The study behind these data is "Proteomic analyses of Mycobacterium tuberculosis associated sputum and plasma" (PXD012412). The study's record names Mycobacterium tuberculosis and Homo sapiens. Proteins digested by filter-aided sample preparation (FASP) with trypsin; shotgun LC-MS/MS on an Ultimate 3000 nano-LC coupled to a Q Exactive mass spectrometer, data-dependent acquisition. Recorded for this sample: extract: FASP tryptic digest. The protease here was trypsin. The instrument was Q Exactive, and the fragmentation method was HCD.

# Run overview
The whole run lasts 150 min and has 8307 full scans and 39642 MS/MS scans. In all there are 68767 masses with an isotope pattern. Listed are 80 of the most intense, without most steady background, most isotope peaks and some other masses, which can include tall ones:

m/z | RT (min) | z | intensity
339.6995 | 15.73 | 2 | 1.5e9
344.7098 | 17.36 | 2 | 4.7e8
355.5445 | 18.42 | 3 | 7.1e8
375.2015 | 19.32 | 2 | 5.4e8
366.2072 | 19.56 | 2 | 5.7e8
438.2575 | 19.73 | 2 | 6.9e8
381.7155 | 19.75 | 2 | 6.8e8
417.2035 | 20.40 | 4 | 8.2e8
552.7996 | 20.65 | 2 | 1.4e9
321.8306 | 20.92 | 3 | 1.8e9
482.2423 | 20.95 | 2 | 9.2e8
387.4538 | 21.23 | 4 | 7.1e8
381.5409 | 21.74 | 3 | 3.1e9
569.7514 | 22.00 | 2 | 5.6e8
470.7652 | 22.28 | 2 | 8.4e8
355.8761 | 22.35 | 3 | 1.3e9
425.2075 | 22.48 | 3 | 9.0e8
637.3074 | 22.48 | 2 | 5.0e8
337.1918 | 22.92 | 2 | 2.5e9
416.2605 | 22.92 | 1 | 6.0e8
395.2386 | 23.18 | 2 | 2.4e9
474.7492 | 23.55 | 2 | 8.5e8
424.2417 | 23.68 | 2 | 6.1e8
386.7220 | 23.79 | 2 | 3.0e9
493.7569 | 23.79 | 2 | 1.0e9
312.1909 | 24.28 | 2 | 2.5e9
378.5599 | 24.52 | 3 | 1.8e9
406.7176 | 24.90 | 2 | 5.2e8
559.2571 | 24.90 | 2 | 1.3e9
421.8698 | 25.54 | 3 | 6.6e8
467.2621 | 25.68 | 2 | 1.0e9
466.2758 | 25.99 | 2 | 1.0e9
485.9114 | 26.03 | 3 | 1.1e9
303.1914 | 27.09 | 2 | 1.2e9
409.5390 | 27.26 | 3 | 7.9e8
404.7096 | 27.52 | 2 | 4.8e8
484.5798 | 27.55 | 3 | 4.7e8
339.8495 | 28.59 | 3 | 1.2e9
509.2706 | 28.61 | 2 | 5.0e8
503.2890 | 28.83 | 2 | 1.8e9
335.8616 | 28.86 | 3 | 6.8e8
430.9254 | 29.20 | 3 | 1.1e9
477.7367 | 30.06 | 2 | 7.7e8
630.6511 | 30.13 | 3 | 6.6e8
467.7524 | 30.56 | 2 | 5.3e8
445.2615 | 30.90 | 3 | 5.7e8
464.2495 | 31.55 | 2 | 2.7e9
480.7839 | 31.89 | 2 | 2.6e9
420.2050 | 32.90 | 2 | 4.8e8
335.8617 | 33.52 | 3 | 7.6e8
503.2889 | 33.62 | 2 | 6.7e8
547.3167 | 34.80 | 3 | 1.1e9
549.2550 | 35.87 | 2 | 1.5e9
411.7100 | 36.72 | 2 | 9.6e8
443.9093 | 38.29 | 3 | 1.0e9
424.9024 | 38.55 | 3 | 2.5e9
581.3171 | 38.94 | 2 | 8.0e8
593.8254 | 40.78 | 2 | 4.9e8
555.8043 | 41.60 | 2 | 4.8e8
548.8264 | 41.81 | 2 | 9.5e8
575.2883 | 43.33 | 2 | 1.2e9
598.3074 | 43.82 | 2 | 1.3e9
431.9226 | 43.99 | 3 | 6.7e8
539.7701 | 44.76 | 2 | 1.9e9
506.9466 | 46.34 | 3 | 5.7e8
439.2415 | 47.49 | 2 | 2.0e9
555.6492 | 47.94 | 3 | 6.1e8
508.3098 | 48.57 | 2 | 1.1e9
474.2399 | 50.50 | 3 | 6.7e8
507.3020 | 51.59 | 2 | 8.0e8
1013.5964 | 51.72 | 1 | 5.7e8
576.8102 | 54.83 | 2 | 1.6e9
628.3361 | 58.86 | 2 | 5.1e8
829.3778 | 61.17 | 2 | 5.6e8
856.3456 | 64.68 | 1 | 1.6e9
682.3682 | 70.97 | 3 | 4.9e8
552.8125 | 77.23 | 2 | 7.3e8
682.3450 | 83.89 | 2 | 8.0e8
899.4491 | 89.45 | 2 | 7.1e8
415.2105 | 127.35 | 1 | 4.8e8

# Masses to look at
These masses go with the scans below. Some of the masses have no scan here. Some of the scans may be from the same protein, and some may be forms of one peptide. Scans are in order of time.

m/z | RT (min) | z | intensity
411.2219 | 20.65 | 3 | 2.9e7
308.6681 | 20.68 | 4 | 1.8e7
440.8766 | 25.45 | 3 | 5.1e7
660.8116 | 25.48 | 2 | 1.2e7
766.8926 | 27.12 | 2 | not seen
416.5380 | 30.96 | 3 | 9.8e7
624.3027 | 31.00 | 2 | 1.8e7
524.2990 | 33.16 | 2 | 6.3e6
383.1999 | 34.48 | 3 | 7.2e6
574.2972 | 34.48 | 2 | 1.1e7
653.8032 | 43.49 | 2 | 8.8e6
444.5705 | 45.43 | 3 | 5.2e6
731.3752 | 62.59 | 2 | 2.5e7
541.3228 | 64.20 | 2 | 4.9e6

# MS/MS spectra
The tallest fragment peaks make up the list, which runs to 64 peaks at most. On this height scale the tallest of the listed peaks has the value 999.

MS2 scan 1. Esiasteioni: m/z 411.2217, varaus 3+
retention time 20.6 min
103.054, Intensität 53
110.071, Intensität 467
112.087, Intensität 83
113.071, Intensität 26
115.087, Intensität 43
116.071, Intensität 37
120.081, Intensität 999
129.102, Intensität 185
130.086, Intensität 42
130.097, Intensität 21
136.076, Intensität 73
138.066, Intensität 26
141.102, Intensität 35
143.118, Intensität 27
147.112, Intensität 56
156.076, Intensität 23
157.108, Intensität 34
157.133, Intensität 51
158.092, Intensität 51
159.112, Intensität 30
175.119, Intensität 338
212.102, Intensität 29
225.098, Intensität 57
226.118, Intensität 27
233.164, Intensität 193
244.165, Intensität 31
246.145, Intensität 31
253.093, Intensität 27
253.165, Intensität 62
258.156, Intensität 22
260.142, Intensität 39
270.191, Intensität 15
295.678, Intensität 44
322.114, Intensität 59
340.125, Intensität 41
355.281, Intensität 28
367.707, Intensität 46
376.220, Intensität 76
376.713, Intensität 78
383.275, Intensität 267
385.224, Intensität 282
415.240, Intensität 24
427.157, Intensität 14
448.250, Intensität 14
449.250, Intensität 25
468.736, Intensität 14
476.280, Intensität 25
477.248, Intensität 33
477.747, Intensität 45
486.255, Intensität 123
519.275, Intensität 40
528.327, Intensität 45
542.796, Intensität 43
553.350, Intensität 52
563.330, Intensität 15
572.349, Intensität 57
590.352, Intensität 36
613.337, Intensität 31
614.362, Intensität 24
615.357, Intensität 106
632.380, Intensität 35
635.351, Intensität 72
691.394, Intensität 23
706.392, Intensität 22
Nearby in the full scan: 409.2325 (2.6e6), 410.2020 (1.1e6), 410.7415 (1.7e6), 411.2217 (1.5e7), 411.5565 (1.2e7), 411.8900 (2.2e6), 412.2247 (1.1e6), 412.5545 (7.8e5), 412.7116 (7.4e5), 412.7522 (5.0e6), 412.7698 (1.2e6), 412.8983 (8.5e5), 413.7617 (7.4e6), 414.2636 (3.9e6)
Candidate sequences:
1. FISDHSITRR (prob. 0.99)
Ions assigned:
imm H: 110.07
imm R-NH3: 112.09
imm F: 120.08
y1-H2O: 157.11
y1-NH3: 158.09
y1: 175.12
HS internal: 225.10
a2: 233.16
DH internal: 253.09
TR internal: 258.16
SDH-H2O internal: 322.11
SDH internal: 340.13
y6-H2O++: 376.22
y6-NH3++: 376.71
y6++: 385.22
y3-NH3: 415.24
SDHS internal: 427.16
y8-H2O++: 477.25
y8++: 486.26
y4-NH3: 528.33
y9++: 542.80
y5-NH3: 615.36
y5: 632.38

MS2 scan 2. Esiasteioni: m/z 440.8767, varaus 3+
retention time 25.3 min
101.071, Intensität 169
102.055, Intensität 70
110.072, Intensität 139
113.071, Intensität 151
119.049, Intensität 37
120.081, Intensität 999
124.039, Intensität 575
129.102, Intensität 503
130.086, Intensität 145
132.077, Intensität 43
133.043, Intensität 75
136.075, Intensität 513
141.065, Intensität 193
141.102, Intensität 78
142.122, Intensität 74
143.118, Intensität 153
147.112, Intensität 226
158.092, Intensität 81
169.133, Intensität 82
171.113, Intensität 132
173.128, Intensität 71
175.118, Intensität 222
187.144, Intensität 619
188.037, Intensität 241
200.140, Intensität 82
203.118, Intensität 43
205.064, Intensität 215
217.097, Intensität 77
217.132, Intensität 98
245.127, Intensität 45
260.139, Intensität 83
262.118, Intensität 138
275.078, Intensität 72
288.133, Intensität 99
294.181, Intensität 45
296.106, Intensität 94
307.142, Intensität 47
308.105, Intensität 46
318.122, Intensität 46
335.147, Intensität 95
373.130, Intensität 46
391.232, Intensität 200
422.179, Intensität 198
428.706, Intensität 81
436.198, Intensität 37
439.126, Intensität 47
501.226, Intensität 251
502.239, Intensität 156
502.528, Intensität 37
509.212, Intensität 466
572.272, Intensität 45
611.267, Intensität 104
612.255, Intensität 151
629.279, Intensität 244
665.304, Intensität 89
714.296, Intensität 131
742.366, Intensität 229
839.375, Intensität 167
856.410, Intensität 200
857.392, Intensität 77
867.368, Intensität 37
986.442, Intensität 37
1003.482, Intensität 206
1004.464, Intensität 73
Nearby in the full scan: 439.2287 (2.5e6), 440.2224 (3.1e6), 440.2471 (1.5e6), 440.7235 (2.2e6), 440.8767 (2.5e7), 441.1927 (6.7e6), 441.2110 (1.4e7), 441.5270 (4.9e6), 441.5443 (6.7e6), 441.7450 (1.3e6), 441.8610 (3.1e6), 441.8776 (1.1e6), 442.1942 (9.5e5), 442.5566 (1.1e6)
Candidate sequences:
1. LGM(+15.99)FNIQH(+57.02)C(+57.02)K (prob. 0.90)
Ions assigned:
imm Q: 101.07
imm H: 110.07
imm F: 120.08
y1-H2O: 129.10
y1-NH3: 130.09
imm C(cam): 133.04
a2: 143.12
y1: 147.11
b2: 171.11
y2: 307.14
y6++: 428.71
y3: 501.23
y7++: 502.24
y4-H2O: 611.27
y4-NH3: 612.26
y4: 629.28
y5: 742.37
y6-NH3: 839.38
y6: 856.41
y7-NH3: 986.44
y7: 1003.48

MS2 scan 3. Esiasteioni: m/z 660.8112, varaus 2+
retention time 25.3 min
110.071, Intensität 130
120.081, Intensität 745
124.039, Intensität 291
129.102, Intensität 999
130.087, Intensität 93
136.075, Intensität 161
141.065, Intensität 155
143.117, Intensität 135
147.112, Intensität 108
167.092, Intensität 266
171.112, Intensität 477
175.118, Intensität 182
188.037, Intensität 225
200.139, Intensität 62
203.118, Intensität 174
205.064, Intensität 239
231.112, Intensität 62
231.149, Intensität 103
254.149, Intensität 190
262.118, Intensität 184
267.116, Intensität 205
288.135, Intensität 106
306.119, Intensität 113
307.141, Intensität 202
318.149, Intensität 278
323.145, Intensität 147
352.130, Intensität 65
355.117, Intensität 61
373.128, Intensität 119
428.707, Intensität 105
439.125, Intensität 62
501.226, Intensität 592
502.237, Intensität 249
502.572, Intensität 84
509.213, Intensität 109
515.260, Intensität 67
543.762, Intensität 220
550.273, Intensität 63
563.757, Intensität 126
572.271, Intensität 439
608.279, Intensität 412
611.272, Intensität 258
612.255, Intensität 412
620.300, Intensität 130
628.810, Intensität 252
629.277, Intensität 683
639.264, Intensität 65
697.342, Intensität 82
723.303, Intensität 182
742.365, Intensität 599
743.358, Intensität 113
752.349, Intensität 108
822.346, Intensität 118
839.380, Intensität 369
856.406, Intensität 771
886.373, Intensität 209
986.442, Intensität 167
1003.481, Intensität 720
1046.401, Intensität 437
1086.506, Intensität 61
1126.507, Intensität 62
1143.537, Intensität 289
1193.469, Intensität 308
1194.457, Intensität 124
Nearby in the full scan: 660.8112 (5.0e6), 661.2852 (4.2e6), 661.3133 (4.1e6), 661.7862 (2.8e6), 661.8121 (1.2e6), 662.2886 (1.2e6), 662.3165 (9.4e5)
Same neutral mass as scan 2, in a different charge state and at about the same time. The peaks in common include scan 2's y2, y3, y4, y5, y6, y6++, y7 and y7++.
Candidate sequences:
1. LGM(+15.99)FNIQH(+57.02)C(+57.02)K (prob. 0.90)
Ions assigned:
imm H: 110.07
imm F: 120.08
y1-H2O: 129.10
y1-NH3: 130.09
a2: 143.12
y1: 147.11
b2: 171.11
GM(+15.99) internal: 205.06
b3-CH4SO: 254.15
FN internal: 262.12
y2: 307.14
b3: 318.15
QH(+57.02) internal: 323.15
GM(+15.99)F internal: 352.13
H(+57.02)C(+57.02) internal: 355.12
y6++: 428.71
y3: 501.23
y7++: 502.24
b5-CH4SO: 515.26
NIQH(+57.02) internal: 550.27
y4-H2O: 611.27
y4-NH3: 612.26
prec-CH4SO++: 628.81
y4: 629.28
y5: 742.37
y6-NH3: 839.38
y6: 856.41
y7-NH3: 986.44
y7: 1003.48
y8-CH4SO: 1086.51
y9-CH4SO: 1143.54

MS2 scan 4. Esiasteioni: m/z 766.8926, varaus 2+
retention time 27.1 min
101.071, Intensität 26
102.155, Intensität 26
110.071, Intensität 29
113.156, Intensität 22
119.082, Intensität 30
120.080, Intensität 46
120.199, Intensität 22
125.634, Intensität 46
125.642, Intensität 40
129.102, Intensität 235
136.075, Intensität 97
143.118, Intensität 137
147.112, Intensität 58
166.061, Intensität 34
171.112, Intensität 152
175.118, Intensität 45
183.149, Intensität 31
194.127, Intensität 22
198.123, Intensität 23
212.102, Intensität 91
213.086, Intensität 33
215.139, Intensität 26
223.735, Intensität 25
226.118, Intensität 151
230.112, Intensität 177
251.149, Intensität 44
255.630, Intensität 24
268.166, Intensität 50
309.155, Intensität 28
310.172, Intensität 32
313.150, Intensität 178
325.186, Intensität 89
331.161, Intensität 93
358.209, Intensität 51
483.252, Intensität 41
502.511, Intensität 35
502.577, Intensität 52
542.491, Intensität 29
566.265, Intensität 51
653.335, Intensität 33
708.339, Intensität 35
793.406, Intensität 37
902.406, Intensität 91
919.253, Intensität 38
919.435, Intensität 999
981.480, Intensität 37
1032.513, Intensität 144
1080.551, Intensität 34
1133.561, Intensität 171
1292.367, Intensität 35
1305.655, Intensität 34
Candidate sequences:
1. AVTQTLPNAAYNNR (prob. 0.99)
Ions assigned:
imm Q: 101.07
imm Y: 136.08
a2: 143.12
b2: 171.11
y1: 175.12
PN internal: 212.10
TL internal: 215.14
TQ internal: 230.11
TQT-H2O internal: 313.15
LPN internal: 325.19
TQT internal: 331.16
b5-H2O: 483.25
y4: 566.27
y6: 708.34
y8-NH3: 902.41
y8: 919.44
y9: 1032.51
y10: 1133.56

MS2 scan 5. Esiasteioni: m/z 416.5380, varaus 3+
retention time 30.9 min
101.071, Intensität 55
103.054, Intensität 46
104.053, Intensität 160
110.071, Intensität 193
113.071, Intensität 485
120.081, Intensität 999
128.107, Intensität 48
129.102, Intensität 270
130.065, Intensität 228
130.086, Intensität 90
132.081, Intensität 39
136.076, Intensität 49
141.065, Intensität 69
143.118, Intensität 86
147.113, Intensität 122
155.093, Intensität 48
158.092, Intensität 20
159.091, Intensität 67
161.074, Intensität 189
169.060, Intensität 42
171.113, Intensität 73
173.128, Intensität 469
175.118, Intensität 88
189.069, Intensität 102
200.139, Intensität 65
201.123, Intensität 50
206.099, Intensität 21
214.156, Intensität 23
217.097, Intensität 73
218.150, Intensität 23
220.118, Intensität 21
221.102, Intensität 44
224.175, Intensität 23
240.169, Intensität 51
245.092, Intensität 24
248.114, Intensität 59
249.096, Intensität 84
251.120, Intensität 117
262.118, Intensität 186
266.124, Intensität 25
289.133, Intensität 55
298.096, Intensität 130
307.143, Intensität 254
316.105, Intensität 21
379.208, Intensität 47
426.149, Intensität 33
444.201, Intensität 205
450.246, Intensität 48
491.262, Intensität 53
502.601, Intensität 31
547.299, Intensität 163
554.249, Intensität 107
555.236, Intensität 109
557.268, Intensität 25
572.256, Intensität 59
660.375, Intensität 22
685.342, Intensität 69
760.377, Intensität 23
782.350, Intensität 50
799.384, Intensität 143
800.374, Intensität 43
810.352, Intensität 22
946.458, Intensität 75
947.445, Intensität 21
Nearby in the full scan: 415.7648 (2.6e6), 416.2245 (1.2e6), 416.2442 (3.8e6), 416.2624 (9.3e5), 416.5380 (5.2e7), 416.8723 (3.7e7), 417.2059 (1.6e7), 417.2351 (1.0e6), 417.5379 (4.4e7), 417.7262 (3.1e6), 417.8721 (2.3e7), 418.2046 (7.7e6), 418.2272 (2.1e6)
Relative to scan 3, the neutral mass is about 73.02 Da lighter. Shared peaks include that scan's b2, y1 and y2.
Candidate sequences:
1. LGMFNIQHC(+57.02)K (prob. 0.99)
Ions assigned:
imm Q: 101.07
imm M: 104.05
imm H: 110.07
imm F: 120.08
y1-H2O: 129.10
y1-NH3: 130.09
a2: 143.12
y1: 147.11
b2: 171.11
y2-H2O: 289.13
y2: 307.14
IQH internal: 379.21
y3: 444.20
y4-H2O: 554.25
y4-NH3: 555.24
y4: 572.26
y5: 685.34
y6-NH3: 782.35
y6: 799.38
y7: 946.46

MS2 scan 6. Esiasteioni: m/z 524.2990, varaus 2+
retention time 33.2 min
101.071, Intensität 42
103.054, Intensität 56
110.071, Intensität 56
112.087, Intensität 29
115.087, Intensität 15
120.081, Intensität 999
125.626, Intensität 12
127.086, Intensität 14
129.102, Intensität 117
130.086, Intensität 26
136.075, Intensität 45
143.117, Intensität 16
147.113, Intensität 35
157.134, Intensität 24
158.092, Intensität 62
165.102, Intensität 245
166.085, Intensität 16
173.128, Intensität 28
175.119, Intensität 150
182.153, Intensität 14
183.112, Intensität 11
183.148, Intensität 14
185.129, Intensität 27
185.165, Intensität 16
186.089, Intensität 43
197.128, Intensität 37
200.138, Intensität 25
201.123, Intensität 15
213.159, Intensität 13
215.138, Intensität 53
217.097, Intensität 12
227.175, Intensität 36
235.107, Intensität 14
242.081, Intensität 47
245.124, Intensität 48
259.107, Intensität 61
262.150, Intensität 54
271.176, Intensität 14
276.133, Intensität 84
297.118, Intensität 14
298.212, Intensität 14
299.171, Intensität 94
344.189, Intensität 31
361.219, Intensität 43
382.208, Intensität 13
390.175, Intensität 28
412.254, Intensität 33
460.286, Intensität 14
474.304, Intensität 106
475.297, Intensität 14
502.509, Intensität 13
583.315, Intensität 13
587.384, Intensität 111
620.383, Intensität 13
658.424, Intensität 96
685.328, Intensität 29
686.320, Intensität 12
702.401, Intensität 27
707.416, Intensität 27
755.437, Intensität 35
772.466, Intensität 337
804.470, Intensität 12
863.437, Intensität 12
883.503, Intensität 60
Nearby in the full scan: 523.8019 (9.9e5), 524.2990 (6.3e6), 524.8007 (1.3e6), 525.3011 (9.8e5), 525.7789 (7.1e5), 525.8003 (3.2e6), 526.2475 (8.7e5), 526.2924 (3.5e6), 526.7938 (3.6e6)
Candidate sequences:
1. FQNAILVSR (prob. 0.75)
2. other (prob. 0.25)
Ions assigned:
imm Q: 101.07
imm R-NH3: 112.09
imm F: 120.08
AI-CO internal: 157.13
y1-NH3: 158.09
y1: 175.12
AI internal: 185.13
LV-CO internal: 185.17
NA internal: 186.09
LV internal: 213.16
IL internal: 227.18
y2-NH3: 245.12
b2-NH3: 259.11
y2: 262.15
b2: 276.13
AIL internal: 298.21
NAI internal: 299.17
y3-NH3: 344.19
y3: 361.22
b3: 390.18
NAIL internal: 412.25
y4: 474.30
y5: 587.38
y6: 658.42
y7-NH3: 755.44
y7: 772.47
y8-NH3: 883.50

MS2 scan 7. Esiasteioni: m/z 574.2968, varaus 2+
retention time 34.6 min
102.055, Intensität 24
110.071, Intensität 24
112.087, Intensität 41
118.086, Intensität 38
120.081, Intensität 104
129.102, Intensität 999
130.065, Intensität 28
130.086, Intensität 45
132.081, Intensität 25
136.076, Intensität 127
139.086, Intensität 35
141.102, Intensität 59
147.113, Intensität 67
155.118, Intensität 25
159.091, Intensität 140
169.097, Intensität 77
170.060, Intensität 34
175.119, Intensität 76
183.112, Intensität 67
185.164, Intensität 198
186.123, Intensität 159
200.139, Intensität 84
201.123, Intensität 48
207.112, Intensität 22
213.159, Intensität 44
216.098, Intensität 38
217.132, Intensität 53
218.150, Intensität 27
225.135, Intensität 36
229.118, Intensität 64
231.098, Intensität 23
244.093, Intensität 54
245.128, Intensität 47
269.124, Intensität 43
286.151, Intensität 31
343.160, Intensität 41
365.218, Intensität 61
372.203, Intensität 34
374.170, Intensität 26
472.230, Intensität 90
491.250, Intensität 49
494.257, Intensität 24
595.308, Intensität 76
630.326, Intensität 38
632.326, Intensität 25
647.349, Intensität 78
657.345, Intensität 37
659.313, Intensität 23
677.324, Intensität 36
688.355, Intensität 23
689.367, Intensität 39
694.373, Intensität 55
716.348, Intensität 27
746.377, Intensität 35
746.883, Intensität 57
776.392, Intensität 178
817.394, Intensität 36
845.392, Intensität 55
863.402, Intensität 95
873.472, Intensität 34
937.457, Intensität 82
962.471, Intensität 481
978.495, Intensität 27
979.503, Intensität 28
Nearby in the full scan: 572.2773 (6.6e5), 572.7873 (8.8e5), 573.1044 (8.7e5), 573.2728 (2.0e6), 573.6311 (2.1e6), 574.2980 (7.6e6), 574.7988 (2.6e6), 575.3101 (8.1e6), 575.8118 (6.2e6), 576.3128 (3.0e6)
Candidate sequences:
1. GKWERPFEV (prob. 0.99)
Ions assigned:
imm E: 102.06
imm R-NH3: 112.09
y1: 118.09
imm F: 120.08
imm W: 159.09
b2-NH3: 169.10
b2: 186.12
y2-H2O: 229.12
b3: 372.20
PFE internal: 374.17
WER internal: 472.23
y4: 491.25
y5-NH3: 630.33
y5: 647.35
b5: 657.35
y6: 776.39
y7: 962.47

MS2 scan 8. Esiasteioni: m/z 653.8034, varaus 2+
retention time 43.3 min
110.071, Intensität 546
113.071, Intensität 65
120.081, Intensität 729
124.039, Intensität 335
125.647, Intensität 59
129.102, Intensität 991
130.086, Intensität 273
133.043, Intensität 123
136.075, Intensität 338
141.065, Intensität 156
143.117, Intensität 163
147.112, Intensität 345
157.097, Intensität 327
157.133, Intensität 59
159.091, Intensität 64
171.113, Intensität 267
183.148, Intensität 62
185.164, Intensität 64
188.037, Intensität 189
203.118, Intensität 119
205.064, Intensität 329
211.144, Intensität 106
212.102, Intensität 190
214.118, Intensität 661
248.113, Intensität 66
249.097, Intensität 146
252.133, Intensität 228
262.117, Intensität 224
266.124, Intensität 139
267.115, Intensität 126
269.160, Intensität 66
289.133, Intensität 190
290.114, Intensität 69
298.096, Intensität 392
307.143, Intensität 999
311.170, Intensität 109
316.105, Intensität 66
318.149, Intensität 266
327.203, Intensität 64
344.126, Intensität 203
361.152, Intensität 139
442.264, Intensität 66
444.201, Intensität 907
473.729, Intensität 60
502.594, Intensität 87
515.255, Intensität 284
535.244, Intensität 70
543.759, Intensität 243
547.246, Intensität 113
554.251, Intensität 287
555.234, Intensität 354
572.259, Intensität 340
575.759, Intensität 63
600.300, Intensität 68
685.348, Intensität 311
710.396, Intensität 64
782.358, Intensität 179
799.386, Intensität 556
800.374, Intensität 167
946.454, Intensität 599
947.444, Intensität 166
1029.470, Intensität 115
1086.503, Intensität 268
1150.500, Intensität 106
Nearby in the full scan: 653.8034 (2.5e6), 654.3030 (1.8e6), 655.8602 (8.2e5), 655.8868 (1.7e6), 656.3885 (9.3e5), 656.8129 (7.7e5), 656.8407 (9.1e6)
Relative to scan 3, the neutral mass is about 14.02 Da lighter. Shared peaks include that scan's y1 and y2. Moved by the same mass: scan 3's b2 to 157.10 (b1 here).
Candidate sequences:
1. (+43.01)-LGM(+15.99)FNIQHC(+57.02)K (prob. 0.90)
Ions assigned:
imm H: 110.07
imm F: 120.08
a1: 129.10
y1-NH3: 130.09
imm C(cam): 133.04
y1: 147.11
b1: 157.10
GM(+15.99) internal: 205.06
b2: 214.12
FN internal: 262.12
QH internal: 266.12
y2-H2O: 289.13
y2-NH3: 290.11
HC(+57.02) internal: 298.10
y2: 307.14
b3: 361.15
y3: 444.20
y7++: 473.73
y9-CH4SO++: 543.76
y8++: 547.25
y4-H2O: 554.25
y4-NH3: 555.23
y4: 572.26
y9++: 575.76
y5: 685.35
y6-NH3: 782.36
y6: 799.39
y7: 946.45
y9: 1150.50

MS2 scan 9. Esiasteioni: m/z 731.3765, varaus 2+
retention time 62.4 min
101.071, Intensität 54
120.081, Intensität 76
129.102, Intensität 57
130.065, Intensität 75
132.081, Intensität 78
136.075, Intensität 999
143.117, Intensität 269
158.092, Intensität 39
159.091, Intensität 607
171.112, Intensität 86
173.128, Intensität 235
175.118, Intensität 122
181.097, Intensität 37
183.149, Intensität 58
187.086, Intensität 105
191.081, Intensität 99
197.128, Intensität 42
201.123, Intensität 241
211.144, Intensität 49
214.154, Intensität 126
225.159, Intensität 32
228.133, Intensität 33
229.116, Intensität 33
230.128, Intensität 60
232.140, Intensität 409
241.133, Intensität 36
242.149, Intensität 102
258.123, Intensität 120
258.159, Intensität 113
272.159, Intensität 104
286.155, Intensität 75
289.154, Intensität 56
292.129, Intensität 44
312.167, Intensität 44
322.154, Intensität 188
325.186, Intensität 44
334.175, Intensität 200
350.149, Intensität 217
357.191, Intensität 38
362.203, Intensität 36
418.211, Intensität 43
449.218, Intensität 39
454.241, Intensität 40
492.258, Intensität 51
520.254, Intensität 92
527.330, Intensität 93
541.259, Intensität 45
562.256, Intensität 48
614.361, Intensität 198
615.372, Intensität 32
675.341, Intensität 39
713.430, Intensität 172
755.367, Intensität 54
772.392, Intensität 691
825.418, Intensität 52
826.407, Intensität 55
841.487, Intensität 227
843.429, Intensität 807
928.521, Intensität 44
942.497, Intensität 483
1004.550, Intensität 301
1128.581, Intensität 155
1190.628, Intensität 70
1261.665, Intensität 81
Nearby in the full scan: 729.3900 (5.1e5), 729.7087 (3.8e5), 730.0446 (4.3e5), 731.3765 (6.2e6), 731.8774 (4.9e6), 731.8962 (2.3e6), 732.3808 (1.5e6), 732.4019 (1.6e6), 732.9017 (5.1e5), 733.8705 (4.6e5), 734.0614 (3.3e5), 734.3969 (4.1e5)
Candidate sequences:
1. GLYWVAPLNTDGR (prob. 0.99)
Ions assigned:
imm Y: 136.08
a2: 143.12
y1-NH3: 158.09
imm W: 159.09
b2: 171.11
y1: 175.12
PL-CO internal: 183.15
PL internal: 211.14
LN internal: 228.13
y2: 232.14
WV-CO internal: 258.16
WV internal: 286.16
YW-CO internal: 322.15
PLN internal: 325.19
b3: 334.18
YW internal: 350.15
WVA internal: 357.19
YWV internal: 449.22
WVAP internal: 454.24
a4: 492.26
b4: 520.25
PLNTD internal: 541.26
y5: 562.26
y6: 675.34
y7-NH3: 755.37
y7: 772.39
y8-H2O: 825.42
y8-NH3: 826.41
y8: 843.43
y9: 942.50
y10: 1128.58

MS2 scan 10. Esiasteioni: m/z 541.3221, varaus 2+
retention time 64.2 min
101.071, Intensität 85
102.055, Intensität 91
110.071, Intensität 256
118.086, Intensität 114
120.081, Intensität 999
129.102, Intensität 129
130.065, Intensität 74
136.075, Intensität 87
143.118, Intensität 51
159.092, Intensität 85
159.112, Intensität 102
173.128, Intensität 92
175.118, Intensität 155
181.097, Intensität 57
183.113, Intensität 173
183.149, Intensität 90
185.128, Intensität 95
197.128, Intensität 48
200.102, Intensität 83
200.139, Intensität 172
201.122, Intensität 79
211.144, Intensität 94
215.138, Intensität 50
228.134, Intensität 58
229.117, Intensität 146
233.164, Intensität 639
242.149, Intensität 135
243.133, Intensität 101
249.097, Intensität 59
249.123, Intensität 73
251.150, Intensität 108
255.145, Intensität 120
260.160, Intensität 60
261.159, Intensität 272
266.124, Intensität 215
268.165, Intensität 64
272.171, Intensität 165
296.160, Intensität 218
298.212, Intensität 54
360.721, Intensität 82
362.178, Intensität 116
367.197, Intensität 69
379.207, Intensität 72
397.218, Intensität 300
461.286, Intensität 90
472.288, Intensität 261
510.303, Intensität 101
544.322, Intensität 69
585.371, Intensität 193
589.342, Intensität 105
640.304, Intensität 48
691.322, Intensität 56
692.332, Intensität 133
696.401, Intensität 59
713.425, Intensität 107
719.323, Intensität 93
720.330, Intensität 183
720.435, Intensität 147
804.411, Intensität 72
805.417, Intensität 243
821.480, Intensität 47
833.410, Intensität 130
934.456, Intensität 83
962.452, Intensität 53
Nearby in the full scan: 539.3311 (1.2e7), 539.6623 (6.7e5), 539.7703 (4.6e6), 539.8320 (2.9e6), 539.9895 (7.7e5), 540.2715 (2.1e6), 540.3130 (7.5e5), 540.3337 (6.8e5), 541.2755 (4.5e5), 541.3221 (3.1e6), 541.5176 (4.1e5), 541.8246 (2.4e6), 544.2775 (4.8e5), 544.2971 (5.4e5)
Candidate sequences:
1. IFTPLLHQI (prob. 0.99)
Ions assigned:
imm Q: 101.07
imm H: 110.07
imm F: 120.08
a2: 233.16
y2-H2O: 242.15
y2-NH3: 243.13
y2: 260.16
b2: 261.16
y6++: 360.72
y3-H2O: 379.21
y3: 397.22
PLLH internal: 461.29
y4: 510.30
PLLHQ internal: 589.34
y6: 720.44
y7: 821.48

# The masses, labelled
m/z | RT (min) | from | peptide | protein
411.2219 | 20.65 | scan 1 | FISDHSITRR | DMBT1
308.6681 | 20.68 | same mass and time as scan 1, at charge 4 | FISDHSITRR | DMBT1
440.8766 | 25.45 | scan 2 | LGM(+15.99)FNIQH(+57.02)C(+57.02)K | SERPINA1
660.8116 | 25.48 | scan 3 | LGM(+15.99)FNIQH(+57.02)C(+57.02)K | SERPINA1
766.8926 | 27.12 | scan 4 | AVTQTLPNAAYNNR | OLFM4
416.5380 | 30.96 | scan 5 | LGMFNIQHC(+57.02)K | SERPINA1
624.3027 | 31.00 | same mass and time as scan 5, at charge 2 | LGMFNIQHC(+57.02)K | SERPINA1
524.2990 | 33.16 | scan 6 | FQNAILVSR (uncertain) | -
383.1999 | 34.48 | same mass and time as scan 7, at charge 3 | GKWERPFEV | SERPINA1
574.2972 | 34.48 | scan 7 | GKWERPFEV | SERPINA1
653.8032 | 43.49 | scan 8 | (+43.01)-LGM(+15.99)FNIQHC(+57.02)K | SERPINA1
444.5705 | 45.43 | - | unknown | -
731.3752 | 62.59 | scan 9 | GLYWVAPLNTDGR | OLFM4
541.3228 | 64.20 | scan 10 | IFTPLLHQI | G6PD

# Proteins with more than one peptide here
- Scans 2, 3, 5, 7 and 8: 2 peptides of Alpha-1-antitrypsin (SERPINA1, P01009). These scans cover residues 216-224 and 248-257 of its 418 residues.
- Scans 4 and 9: 2 peptides of Olfactomedin-4 (OLFM4, Q6UX06). These scans cover residues 286-298 and 359-372 of its 510 residues.